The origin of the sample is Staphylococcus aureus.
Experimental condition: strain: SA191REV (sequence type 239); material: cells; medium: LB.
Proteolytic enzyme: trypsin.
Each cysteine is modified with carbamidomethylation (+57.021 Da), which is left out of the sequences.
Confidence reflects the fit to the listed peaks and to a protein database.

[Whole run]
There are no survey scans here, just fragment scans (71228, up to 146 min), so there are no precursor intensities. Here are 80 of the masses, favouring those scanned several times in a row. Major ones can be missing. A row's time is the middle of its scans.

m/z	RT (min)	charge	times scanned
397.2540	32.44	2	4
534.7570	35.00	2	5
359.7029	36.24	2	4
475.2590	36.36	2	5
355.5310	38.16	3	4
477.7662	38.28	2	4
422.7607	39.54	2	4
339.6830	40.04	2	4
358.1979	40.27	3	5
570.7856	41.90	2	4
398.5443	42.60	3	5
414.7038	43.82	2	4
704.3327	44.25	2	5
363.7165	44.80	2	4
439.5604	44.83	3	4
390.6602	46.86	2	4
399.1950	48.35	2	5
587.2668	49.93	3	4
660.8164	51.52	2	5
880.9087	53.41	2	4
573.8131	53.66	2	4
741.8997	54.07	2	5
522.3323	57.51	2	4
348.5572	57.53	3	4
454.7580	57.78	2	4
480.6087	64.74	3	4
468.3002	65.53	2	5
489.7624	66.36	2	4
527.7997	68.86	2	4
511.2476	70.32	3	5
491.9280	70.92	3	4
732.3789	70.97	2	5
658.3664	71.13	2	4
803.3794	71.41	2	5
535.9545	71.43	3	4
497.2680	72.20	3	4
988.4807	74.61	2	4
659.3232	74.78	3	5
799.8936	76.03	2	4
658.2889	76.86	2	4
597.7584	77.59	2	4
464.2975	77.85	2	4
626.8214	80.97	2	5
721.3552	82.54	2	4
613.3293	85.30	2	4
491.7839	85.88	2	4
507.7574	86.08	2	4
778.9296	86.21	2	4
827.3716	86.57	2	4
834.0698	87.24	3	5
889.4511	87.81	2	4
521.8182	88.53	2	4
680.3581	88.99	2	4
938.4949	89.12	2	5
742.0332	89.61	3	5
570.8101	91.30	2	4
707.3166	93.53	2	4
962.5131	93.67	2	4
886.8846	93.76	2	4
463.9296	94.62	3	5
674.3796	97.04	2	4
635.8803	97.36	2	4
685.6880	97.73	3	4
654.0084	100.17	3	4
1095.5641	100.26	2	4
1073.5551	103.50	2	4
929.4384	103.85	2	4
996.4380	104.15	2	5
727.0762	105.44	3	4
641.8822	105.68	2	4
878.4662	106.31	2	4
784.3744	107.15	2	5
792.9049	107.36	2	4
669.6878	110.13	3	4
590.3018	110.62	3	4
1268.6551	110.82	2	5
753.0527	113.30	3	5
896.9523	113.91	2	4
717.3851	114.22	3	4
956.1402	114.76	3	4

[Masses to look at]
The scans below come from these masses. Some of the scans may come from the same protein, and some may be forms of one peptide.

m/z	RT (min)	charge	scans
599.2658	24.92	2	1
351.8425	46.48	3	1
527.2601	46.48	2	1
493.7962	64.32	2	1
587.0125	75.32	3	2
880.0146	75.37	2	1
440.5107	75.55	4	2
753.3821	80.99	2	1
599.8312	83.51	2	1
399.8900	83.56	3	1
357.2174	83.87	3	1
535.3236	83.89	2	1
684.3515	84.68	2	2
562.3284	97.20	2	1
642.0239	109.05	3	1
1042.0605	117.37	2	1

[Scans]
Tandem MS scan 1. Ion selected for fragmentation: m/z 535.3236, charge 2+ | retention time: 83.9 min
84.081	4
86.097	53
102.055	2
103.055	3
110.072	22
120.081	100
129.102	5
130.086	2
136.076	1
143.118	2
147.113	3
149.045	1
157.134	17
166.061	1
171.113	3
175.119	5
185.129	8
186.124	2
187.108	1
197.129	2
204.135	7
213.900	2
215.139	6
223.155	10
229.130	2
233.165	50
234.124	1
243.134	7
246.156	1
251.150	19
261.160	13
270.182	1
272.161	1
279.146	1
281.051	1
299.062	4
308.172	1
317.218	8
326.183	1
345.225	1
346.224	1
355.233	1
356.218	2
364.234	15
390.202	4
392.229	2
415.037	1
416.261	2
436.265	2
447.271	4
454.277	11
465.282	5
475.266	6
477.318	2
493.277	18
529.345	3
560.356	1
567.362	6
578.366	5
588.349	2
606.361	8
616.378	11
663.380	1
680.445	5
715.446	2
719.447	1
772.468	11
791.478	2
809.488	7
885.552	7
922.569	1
Assignments:
147.113	y1 +K
204.135	y2 +G
317.218	y3 +I
454.277	y4 +H
567.362	y5 +L
680.445	y6 +I
809.488	y7 +E
922.569	y8 +L
261.160	b2 +FL
390.202	b3 +E
129.102	y1-H2O
130.086	y1-NH3
186.124	y2-H2O
187.108	y2-NH3
436.265	y4-H2O
791.478	y7-H2O
233.165	a2
143.118	int(IG-CO)
171.113	int(IG)
215.139	int(LE-CO)
223.155	int(LH-CO)
243.134	int(LE)
251.150	int(LH)
308.172	int(HIG)
356.218	int(LEI)
364.234	int(ILH)
477.318	int(ILHI)
493.277	int(EILH)
84.081	immonium K-NH3
86.097	immonium L/I
102.055	immonium E
110.072	immonium H
120.081	immonium F
Peptide call: FLEILHIGK
Confidence: secure, 99%
Close rivals: -
Source protein: Undecaprenyl-diphosphatase (uppP, A0A068A7R6)

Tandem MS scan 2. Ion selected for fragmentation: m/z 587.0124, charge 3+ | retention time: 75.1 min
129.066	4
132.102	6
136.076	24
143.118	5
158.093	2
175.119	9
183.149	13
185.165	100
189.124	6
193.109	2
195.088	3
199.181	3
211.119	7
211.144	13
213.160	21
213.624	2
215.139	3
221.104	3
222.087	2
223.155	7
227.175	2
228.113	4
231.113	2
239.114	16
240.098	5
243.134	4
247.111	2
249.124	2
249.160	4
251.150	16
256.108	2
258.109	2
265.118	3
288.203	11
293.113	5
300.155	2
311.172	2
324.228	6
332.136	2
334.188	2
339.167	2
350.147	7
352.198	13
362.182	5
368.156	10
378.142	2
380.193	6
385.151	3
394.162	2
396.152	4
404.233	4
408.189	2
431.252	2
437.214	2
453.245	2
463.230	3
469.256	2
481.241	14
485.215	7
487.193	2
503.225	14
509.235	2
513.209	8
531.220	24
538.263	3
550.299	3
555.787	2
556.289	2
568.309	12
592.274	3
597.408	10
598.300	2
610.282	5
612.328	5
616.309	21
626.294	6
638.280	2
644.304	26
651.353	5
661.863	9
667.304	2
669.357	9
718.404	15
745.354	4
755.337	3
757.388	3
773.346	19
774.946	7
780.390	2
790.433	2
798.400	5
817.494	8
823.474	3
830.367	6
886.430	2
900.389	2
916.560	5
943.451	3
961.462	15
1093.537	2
Assignments:
175.119	y1 +R
288.203	y2 +L
651.353	y5 +PHE
404.233	y6++ +R
555.787	y9++ +TSD
612.328	y10++ +L
661.863	y11++ +V
718.404	y12++ +I
774.946	y13++ +L
823.474	y14++ +P
211.144	b2 +IP
324.228	b3 +L
158.093	y1-NH3
790.433	y6-NH3
1093.537	y9-NH3
183.149	a2
556.289	y9++ iso1
Peptide call: IPLIVLTSDRPHELR
Confidence: secure, 99%
Close rivals: -
Source protein: 2-succinyl-5-enolpyruvyl-6-hydroxy-3-cyclohexene-1-carboxylate synthase (menD, Q99V50)

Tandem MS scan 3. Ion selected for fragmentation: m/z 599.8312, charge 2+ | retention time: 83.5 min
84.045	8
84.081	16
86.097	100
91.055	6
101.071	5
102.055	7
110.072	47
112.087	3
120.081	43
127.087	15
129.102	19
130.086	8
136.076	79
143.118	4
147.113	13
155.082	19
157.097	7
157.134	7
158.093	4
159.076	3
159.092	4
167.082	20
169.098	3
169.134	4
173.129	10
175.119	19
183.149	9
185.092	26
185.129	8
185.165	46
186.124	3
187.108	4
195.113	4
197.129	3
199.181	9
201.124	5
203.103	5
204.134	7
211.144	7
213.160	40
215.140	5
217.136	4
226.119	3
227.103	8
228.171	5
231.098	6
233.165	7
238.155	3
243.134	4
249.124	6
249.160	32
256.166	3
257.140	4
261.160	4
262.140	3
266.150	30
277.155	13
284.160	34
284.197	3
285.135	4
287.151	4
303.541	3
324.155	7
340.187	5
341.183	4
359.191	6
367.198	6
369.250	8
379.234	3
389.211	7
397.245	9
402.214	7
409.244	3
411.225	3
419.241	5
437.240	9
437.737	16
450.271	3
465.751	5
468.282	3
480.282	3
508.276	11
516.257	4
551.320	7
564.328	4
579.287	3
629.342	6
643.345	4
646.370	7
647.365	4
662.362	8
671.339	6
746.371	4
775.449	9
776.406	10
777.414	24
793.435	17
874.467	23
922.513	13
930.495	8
Assignments:
175.119	y1 +R
419.241	y3 +PF
646.370	y5 +NL
793.435	y6 +F
930.495	y7 +H
465.751	y7++
155.082	b2 +GP
158.093	y1-NH3
402.214	y3-NH3
629.342	y5-NH3
776.406	y6-NH3
127.087	a2
86.097	immonium L/I
110.072	immonium H
112.087	immonium R-NH3
120.081	immonium F
777.414	y6-NH3 iso1
Peptide call: GPIHFNLPFR via the M+1 peak
Confidence: favoured, 80%
Close rivals: -
Source protein: 2-succinyl-5-enolpyruvyl-6-hydroxy-3-cyclohexene-1-carboxylate synthase (menD, Q99V50), if the peptide is right

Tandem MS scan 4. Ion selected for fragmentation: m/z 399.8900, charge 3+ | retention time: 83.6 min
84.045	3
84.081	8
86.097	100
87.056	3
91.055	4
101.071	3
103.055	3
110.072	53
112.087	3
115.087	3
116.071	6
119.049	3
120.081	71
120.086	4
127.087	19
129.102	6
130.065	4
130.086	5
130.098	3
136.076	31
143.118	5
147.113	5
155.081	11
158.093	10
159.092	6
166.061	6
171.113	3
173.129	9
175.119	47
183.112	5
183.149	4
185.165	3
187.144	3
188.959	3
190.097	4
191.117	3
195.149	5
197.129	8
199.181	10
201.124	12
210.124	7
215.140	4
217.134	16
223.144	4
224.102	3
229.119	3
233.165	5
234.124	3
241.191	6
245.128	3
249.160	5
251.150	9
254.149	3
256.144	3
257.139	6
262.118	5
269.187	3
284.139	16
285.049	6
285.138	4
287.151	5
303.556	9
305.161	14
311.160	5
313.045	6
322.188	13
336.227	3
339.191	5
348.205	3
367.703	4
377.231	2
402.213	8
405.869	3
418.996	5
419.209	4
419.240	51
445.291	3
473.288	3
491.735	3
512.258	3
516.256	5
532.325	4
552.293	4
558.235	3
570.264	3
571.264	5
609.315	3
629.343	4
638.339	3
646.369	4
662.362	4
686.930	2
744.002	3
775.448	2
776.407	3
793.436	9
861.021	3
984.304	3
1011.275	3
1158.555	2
Assignments:
175.119	y1 +R
322.188	y2 +F
419.240	y3 +P
210.124	y3++
532.325	y4 +L
646.369	y5 +N
793.436	y6 +F
155.081	b2 +GP
552.293	b5 +IHF
158.093	y1-NH3
305.161	y2-NH3
402.213	y3-NH3
629.343	y5-NH3
776.407	y6-NH3
127.087	a2
217.134	int(PF-CO)
234.124	int(FN-CO)
245.128	int(PF)
251.150	int(IH)
262.118	int(FN)
348.205	int(PIH)
512.258	int(IHFN)
609.315	int(PIHFN)
86.097	immonium L/I
87.056	immonium N
110.072	immonium H
112.087	immonium R-NH3
120.081	immonium F
Peptide call: GPIHFNLPFR
Confidence: secure, 99%
Close rivals: -
Source protein: 2-succinyl-5-enolpyruvyl-6-hydroxy-3-cyclohexene-1-carboxylate synthase (menD, Q99V50)

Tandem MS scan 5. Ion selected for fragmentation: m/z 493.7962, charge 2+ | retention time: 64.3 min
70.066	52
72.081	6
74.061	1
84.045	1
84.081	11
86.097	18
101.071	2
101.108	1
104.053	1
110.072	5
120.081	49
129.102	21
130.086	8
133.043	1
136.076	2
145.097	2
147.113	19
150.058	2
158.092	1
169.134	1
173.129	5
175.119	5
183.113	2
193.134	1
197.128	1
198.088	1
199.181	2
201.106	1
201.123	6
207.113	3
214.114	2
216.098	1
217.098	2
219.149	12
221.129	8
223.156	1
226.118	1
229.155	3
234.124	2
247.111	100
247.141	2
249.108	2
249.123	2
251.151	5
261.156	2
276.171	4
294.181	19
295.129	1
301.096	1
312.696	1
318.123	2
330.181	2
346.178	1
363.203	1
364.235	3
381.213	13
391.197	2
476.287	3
Assignments:
147.113	y1 +K
261.156	y2 +N
312.696	y5++ +HLI
249.123	b2 +TF
129.102	y1-H2O
130.086	y1-NH3
74.061	a1
221.129	a2
364.235	int(LHL)
84.081	immonium K-NH3
86.097	immonium L/I
101.108	immonium K
110.072	immonium H
120.081	immonium F
Peptide call: TFLHLINK via the M+1 peak
Confidence: outside chance, 30%
Close rivals: -
Source protein: Undecaprenyl-diphosphatase (uppP, A0A068A7R6), if the peptide is right

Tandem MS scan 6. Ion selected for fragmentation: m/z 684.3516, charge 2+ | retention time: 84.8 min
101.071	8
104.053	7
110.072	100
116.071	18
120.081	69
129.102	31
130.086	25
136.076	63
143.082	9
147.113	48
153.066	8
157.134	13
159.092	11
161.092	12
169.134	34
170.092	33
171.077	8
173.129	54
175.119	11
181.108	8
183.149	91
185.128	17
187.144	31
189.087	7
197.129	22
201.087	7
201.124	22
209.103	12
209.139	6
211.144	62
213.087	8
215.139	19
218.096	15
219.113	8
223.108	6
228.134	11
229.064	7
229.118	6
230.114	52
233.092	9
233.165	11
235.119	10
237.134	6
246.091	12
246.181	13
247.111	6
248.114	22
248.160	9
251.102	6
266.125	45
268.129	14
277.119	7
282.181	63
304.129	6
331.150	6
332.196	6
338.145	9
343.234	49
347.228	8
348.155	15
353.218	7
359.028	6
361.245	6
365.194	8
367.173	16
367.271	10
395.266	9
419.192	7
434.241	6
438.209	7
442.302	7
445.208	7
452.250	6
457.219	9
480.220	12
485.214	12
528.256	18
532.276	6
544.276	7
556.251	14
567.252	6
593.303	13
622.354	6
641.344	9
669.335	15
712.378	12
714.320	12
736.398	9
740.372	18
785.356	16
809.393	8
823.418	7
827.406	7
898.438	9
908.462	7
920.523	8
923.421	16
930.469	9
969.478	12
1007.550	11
Assignments:
230.114	y2 +PN
367.173	y3 +H
438.209	y4 +A
567.252	y5 +E
714.320	y6 +F
785.356	y7 +A
898.438	y8 +L
969.478	y9 +A
189.087	b2 +ST
213.087	y2-NH3
171.077	b2-H2O
268.129	b3-H2O
452.250	b5-H2O
161.092	a2
282.181	int(PLA)
332.196	int(LAF)
338.145	int(EAH)
348.155	int(AFE)
395.266	int(PLAL)
419.192	int(AFEA)
485.214	int(FEAH)
110.072	immonium H
120.081	immonium F
Peptide call: STPLALAFEAHPN
Confidence: secure, 99%
Close rivals: -
Source protein: 2-succinyl-5-enolpyruvyl-6-hydroxy-3-cyclohexene-1-carboxylate synthase (menD, Q99V50)

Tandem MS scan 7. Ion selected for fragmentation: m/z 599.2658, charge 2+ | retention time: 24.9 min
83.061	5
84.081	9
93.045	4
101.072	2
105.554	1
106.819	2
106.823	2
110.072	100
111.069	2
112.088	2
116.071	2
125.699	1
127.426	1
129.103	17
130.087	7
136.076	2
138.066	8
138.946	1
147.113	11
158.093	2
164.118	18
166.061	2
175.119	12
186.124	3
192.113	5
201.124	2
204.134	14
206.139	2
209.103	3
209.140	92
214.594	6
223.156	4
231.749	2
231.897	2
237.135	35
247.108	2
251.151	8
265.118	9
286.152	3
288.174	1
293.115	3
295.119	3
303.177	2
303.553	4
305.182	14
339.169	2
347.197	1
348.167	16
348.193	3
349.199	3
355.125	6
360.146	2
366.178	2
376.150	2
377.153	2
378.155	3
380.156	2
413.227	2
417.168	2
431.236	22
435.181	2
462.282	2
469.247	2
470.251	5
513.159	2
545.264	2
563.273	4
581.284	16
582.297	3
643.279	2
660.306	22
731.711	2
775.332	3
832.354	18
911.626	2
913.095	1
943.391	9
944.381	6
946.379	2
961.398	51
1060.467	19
Assignments:
175.119	y1 +R
303.177	y2 +Q
431.236	y3 +Q
660.306	y5 +ND
775.332	y6 +D
832.354	y7 +G
961.398	y8 +E
1060.467	y9 +V
237.135	b2 +HV
366.178	b3 +E
158.093	y1-NH3
286.152	y2-NH3
413.227	y3-H2O
643.279	y5-NH3
943.391	y8-H2O
348.167	b3-H2O
209.140	a2
101.072	immonium Q
110.072	immonium H
112.088	immonium R-NH3
Peptide call: HVEGDNDQQR
Confidence: secure, 99%
Close rivals: -
Source protein: Undecaprenyl-diphosphatase (uppP, A0A068A7R6)

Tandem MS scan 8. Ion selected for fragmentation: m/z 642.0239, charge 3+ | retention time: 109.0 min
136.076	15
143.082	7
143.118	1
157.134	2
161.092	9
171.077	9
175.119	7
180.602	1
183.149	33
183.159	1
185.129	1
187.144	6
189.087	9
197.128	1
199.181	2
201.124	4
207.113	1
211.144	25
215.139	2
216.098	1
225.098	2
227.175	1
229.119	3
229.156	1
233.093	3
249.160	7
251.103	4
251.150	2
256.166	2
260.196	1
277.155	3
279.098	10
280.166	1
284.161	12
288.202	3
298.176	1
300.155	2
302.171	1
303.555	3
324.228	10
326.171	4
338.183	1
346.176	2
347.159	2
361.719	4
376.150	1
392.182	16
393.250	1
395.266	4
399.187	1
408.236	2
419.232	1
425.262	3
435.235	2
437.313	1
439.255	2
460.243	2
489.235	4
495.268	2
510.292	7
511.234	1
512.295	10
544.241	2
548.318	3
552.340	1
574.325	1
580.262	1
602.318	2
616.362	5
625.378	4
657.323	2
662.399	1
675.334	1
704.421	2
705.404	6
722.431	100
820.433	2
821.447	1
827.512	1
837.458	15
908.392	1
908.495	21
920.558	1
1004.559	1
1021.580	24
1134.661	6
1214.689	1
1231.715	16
Assignments:
175.119	y1 +R
288.202	y2 +L
425.262	y3 +H
512.295	y4 +S
625.378	y5 +L
722.431	y6 +P
361.719	y6++
837.458	y7 +D
419.232	y7++
908.495	y8 +A
1021.580	y9 +L
1134.661	y10 +I
1231.715	y11 +P
616.362	y11++
189.087	b2 +ST
302.171	b3 +I
580.262	b5 +YD
408.236	y3-NH3
495.268	y4-NH3
704.421	y6-H2O
705.404	y6-NH3
820.433	y7-NH3
1004.559	y9-NH3
1214.689	y11-NH3
171.077	b2-H2O
284.161	b3-H2O
675.334	b6-H2O
161.092	a2
157.134	int(LA-CO)
183.149	int(LP-CO)
185.129	int(LA)
187.144	int(TI-CO)
197.128	int(TI-H2O)
199.181	int(IL-CO)
201.124	int(LS)
211.144	int(LP)
215.139	int(TI)
225.098	int(SH)
227.175	int(IL)
229.119	int(DL)
249.160	int(IY-CO)
251.103	int(YD-CO)
251.150	int(HL)
277.155	int(IY)
279.098	int(YD)
280.166	int(PLS-H2O)
298.176	int(PLS)
300.155	int(LAD)
324.228	int(LPI)
326.171	int(DLP)
338.183	int(LSH)
392.182	int(IYD)
395.266	int(PILA)
435.235	int(PLSH)
437.313	int(LPIL)
439.255	int(DLPI)
489.235	int(YDLP)
510.292	int(PILAD)
548.318	int(PLSHL)
136.076	immonium Y
Peptide call: STIYDLPILADPLSHLR
Confidence: secure, 99%
Close rivals: -
Source protein: 2-succinyl-5-enolpyruvyl-6-hydroxy-3-cyclohexene-1-carboxylate synthase (menD, Q99V50)

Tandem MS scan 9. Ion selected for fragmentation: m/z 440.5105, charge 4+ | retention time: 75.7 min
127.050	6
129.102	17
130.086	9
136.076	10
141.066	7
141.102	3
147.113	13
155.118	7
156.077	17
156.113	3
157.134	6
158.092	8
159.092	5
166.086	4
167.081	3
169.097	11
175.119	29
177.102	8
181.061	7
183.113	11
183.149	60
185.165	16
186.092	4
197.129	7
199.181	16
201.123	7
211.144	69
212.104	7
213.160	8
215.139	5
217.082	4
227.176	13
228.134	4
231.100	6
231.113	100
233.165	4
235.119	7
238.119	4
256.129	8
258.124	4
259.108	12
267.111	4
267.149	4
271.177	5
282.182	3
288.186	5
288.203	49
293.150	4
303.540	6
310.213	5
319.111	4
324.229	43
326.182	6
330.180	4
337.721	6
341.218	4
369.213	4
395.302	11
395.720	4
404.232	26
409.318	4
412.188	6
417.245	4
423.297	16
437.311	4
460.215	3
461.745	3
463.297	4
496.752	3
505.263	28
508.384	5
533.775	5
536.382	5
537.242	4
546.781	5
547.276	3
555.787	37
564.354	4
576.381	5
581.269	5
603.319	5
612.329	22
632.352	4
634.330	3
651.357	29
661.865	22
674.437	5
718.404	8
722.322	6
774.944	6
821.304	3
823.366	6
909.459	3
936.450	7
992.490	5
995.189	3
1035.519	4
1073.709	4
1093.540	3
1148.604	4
The same neutral mass as scan 2, at another charge. Recurring here: scan 2's y2, y5, y6++, y9++, y10++, y11++, y12++ and y13++.
Assignments:
175.119	y1 +R
288.203	y2 +L
417.245	y3 +E
651.357	y5 +PH
326.182	y5++
404.232	y6++ +R
461.745	y7++ +D
505.263	y8++ +S
555.787	y9++ +T
612.329	y10++ +L
661.865	y11++ +V
718.404	y12++ +I
774.944	y13++ +L
211.144	b2 +IP
324.229	b3 +L
437.311	b4 +I
536.382	b5 +V
158.092	y1-NH3
271.177	y2-NH3
634.330	y5-NH3
395.720	y6-NH3++
992.490	y8-NH3
496.752	y8-NH3++
1093.540	y9-NH3
546.781	y9-H2O++
547.276	y9-NH3++
603.319	y10-H2O++
183.149	a2
409.318	a4
508.384	a5
185.165	int(IV-CO)
197.129	int(LT-H2O)
199.181	int(LI-CO)
213.160	int(IV)
215.139	int(LT)
227.176	int(LI)
235.119	int(PH)
267.111	int(HE)
423.297	int(PLIV)
460.215	int(TSDR)
Peptide call: IPLIVLTSDRPHELR
Confidence: secure, 99%
Close rivals: -
Source protein: 2-succinyl-5-enolpyruvyl-6-hydroxy-3-cyclohexene-1-carboxylate synthase (menD, Q99V50)

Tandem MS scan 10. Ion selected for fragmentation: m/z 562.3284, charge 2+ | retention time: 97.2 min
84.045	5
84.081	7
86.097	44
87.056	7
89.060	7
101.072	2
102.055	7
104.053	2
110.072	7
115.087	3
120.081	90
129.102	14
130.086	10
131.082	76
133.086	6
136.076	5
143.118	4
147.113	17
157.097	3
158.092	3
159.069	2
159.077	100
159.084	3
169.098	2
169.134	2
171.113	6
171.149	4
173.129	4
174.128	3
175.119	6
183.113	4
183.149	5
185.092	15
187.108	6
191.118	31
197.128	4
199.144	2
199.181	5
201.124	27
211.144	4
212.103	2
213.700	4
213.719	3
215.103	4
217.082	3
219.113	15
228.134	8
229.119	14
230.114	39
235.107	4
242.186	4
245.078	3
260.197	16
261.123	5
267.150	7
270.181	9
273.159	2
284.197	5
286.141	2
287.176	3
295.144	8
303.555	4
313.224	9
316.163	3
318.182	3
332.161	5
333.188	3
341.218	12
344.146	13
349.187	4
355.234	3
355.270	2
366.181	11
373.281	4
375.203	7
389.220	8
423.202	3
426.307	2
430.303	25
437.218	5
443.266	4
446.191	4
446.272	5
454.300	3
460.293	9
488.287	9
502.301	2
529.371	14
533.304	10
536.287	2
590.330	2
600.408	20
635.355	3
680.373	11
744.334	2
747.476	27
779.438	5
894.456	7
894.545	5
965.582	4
Assignments:
147.113	y1 +K
260.197	y2 +I
373.281	y3 +L
430.303	y4 +G
529.371	y5 +V
600.408	y6 +A
747.476	y7 +F
894.545	y8 +F
965.582	y9 +A
159.077	b2 +SA
230.114	b3 +A
129.102	y1-H2O
130.086	y1-NH3
242.186	y2-H2O
355.270	y3-H2O
212.103	b3-H2O
131.082	a2
143.118	int(AV-CO)
157.097	int(VG)
171.113	int(AV)
191.118	int(AF-CO)
219.113	int(AF)
228.134	int(AVG)
267.150	int(FF-CO)
270.181	int(VGL)
284.197	int(GLI)
295.144	int(FF)
318.182	int(FAV)
341.218	int(AVGL)
366.181	int(AFF)
375.203	int(FAVG)
437.218	int(AAFF)
84.081	immonium K-NH3
86.097	immonium L/I
120.081	immonium F
Peptide call: SAAFFAVGLIK
Confidence: secure, 99%
Close rivals: -
Source protein: 2-succinyl-5-enolpyruvyl-6-hydroxy-3-cyclohexene-1-carboxylate synthase (menD, Q99V50)

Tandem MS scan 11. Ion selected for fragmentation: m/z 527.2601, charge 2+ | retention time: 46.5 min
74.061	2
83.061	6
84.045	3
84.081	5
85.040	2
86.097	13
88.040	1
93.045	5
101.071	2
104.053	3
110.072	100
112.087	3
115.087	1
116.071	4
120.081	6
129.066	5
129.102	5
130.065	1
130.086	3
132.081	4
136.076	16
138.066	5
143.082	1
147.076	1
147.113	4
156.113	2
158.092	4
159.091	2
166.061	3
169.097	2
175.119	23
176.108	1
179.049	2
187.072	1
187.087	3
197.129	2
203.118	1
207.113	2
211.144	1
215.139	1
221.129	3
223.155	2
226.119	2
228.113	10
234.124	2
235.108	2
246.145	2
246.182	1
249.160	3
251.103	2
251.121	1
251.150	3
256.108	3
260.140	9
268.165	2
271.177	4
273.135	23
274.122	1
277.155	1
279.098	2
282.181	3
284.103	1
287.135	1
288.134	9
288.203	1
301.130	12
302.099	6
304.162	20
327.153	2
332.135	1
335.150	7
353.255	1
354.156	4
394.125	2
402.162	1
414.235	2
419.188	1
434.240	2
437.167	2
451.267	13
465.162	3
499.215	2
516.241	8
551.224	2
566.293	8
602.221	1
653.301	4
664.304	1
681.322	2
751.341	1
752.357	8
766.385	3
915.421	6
Assignments:
175.119	y1 +R
304.162	y2 +E
419.188	y3 +D
516.241	y4 +P
653.301	y5 +H
327.153	y5++
766.385	y6 +I
288.134	b2 +TW
158.092	y1-NH3
287.135	y2-NH3
402.162	y3-NH3
499.215	y4-NH3
74.061	a1
260.140	a2
223.155	int(IH-CO)
251.150	int(IH)
84.045	immonium E-H2O
86.097	immonium L/I
88.040	immonium D
110.072	immonium H
112.087	immonium R-NH3
159.091	immonium W
Peptide call: TWIHPDER
Confidence: secure, 99%
Close rivals: -
Source protein: 2-succinyl-5-enolpyruvyl-6-hydroxy-3-cyclohexene-1-carboxylate synthase (menD, Q99V50)
Another precursor seems to contribute: HYADDYLR/2 at m/z 526.74, with y2 288.203, b2 301.130, y3 451.267, y4 566.293, b5 602.221, y5 681.322, y6 752.357, y7 915.421

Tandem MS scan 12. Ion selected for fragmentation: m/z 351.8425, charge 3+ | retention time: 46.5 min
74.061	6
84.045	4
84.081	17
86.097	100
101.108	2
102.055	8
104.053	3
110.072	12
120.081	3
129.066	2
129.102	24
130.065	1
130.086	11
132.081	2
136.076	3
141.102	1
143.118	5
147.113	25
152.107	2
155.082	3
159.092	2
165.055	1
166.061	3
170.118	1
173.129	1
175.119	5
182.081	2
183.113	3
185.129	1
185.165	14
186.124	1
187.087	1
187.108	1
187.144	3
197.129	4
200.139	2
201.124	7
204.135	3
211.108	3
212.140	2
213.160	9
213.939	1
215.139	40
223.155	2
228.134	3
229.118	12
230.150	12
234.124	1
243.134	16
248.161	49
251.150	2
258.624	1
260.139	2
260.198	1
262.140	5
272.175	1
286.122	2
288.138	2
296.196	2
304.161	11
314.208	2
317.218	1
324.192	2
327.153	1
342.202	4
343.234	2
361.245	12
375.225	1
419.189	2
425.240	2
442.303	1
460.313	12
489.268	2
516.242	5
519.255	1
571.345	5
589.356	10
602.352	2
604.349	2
Same neutral mass as scan 11, at another charge and at about the same time. Recurring here: scan 11's b2, y1, y2, y3, y4 and y5++.
Assignments:
175.119	y1 +R
304.161	y2 +E
419.189	y3 +D
516.242	y4 +P
258.624	y4++
327.153	y5++ +H
288.138	b2 +TW
74.061	a1
260.139	a2
84.045	immonium E-H2O
86.097	immonium L/I
102.055	immonium E
110.072	immonium H
159.092	immonium W
Peptide call: TWIHPDER
Confidence: secure, 99%
Close rivals: -
Source protein: 2-succinyl-5-enolpyruvyl-6-hydroxy-3-cyclohexene-1-carboxylate synthase (menD, Q99V50)

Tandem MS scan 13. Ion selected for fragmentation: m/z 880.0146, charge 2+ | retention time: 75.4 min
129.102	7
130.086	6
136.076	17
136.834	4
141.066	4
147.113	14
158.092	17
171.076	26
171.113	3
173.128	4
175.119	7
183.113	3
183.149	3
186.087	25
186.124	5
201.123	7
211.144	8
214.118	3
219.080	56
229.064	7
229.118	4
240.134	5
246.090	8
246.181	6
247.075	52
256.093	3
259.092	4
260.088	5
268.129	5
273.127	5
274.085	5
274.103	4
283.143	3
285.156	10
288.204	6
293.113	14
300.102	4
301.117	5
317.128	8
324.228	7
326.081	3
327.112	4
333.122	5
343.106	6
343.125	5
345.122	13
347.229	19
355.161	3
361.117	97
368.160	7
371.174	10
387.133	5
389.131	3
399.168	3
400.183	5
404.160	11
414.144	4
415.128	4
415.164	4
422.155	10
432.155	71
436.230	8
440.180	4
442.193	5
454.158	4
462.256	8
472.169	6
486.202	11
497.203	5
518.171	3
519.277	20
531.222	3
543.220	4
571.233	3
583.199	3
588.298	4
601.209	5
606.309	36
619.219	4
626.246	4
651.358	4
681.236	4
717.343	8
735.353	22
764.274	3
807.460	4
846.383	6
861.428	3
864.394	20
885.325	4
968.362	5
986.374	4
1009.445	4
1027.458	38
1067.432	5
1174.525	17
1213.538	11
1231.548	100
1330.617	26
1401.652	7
Same neutral mass as scan 2, in a different charge state and at about the same time. The peaks in common include that scan's b2, b3, y1, y2 and y5.
Assignments:
175.119	y1 +R
288.204	y2 +L
651.358	y5 +PHE
807.460	y6 +R
211.144	b2 +IP
324.228	b3 +L
158.092	y1-NH3
183.149	a2
Peptide call: IPLIVLTSDRPHELR
Confidence: probable, 90%
Close rivals: -
Source protein: 2-succinyl-5-enolpyruvyl-6-hydroxy-3-cyclohexene-1-carboxylate synthase (menD, Q99V50)

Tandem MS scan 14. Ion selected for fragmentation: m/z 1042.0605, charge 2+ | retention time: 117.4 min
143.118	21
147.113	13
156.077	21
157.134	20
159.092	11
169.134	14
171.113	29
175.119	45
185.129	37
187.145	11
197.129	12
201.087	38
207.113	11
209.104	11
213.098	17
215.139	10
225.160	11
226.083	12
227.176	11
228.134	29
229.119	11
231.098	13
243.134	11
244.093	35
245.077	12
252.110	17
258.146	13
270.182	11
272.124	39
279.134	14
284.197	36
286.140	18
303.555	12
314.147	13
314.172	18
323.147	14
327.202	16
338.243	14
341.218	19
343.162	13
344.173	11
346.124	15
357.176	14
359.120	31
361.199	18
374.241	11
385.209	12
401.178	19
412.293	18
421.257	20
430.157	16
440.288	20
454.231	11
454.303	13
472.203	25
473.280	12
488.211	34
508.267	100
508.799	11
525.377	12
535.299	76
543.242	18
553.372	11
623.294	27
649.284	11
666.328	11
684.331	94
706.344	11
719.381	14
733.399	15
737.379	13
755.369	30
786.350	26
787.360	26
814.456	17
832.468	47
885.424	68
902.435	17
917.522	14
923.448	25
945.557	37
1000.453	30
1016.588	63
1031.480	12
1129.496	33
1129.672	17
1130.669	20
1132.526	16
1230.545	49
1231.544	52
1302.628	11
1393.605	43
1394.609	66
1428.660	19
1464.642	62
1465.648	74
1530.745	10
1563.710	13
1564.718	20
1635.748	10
Assignments:
156.077	y1 +H
213.098	y2 +G
314.147	y3 +T
401.178	y4 +S
488.211	y5 +S
684.331	y7 +PV
755.369	y8 +A
902.435	y9 +F
1031.480	y10 +E
1132.526	y11 +T
1302.628	y13 +GL
1530.745	y15 +VE
171.113	b2 +GI
284.197	b3 +I
454.303	b5 +LG
553.372	b6 +V
666.328	y7-H2O
143.118	a2
525.377	a6
Peptide call: GIILGVVEGLTEFAPVSSTGH
Confidence: secure, 99%
Close rivals: -
Source protein: Undecaprenyl-diphosphatase (uppP, A0A068A7R6)

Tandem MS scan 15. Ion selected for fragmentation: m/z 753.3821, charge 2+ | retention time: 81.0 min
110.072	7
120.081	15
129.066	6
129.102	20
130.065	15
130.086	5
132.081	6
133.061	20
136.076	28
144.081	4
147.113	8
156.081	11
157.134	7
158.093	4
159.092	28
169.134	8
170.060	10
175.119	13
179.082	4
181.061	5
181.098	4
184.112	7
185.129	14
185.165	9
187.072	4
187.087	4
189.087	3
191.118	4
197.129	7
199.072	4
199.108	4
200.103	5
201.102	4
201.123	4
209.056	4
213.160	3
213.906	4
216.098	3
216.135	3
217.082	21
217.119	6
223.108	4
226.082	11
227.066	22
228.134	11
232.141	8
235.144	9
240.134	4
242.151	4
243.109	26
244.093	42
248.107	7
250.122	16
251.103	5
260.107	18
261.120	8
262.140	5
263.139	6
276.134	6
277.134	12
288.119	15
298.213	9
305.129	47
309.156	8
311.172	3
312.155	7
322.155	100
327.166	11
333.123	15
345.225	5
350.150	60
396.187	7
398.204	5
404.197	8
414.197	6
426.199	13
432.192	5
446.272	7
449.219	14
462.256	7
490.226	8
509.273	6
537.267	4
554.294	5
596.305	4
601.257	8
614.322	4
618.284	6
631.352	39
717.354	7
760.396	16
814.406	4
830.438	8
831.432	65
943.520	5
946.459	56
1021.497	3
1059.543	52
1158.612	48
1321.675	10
Assignments:
147.113	y1 +K
262.140	y2 +D
490.226	y4 +NN
618.284	y5 +Q
717.354	y6 +V
830.438	y7 +L
943.520	y8 +I
217.082	b2 +TD
288.119	b3 +A
129.102	y1-H2O
130.086	y1-NH3
601.257	y5-NH3
199.072	b2-H2O
189.087	a2
120.081	immonium F
Peptide call: TDAFQILVQNNDK
Confidence: probable, 90%
Close rivals: -
Source protein: 2-succinyl-5-enolpyruvyl-6-hydroxy-3-cyclohexene-1-carboxylate synthase (menD, Q99V50)
Another precursor seems to contribute: WYVIDAEGQTLGR/2 at m/z 754.38, with y1 175.119, y2 232.141, y3 345.225, b2 350.150, y4 446.272, b3 449.219, y6 631.352, y7 760.396, y8 831.432, y9 946.459, y10 1059.543, y11 1158.612, y12 1321.675

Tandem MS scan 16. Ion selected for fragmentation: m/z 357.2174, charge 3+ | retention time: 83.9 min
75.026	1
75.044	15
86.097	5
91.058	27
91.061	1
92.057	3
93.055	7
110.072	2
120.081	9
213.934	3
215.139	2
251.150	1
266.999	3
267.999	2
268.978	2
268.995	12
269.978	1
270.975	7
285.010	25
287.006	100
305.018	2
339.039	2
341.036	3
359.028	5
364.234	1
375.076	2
Assignments:
86.097	immonium L/I
110.072	immonium H
120.081	immonium F
Peptide call: FLEILHIGK
Confidence: uncertain, 60%
Close rivals: -
Source protein: Undecaprenyl-diphosphatase (uppP, A0A068A7R6), if the peptide is right

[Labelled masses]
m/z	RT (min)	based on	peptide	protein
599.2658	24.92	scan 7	HVEGDNDQQR	uppP
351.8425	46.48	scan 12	TWIHPDER	menD
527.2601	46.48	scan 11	TWIHPDER	menD
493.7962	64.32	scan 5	TFLHLINK via the M+1 peak (only a guess)	uppP, if the peptide is right
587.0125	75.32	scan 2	IPLIVLTSDRPHELR	menD
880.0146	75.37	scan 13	IPLIVLTSDRPHELR	menD
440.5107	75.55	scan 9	IPLIVLTSDRPHELR	menD
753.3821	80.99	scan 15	TDAFQILVQNNDK	menD
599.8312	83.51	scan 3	GPIHFNLPFR via the M+1 peak (uncertain)	menD, if the peptide is right
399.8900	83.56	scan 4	GPIHFNLPFR	menD
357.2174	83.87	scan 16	FLEILHIGK (uncertain)	uppP, if the peptide is right
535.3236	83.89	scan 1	FLEILHIGK	uppP
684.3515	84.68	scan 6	STPLALAFEAHPN	menD
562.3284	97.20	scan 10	SAAFFAVGLIK	menD
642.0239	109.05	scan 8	STIYDLPILADPLSHLR	menD
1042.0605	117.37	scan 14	GIILGVVEGLTEFAPVSSTGH	uppP

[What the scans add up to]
- Scans 1, 7 and 14: 3 peptides of Undecaprenyl-diphosphatase (uppP, A0A068A7R6). These scans cover residues 9-29, 72-80 and 83-92 of its 291 residues. Scans 5 and 16 may belong here too.
- Scans 2, 4, 6, 8, 9, 10, 11, 12, 13 and 15: 7 peptides of 2-succinyl-5-enolpyruvyl-6-hydroxy-3-cyclohexene-1-carboxylate synthase (menD, Q99V50). These scans cover residues 35-47, 50-68, 99-113, 167-176, 236-252 and 297-309 of its 557 residues. Scan 3 may belong here too.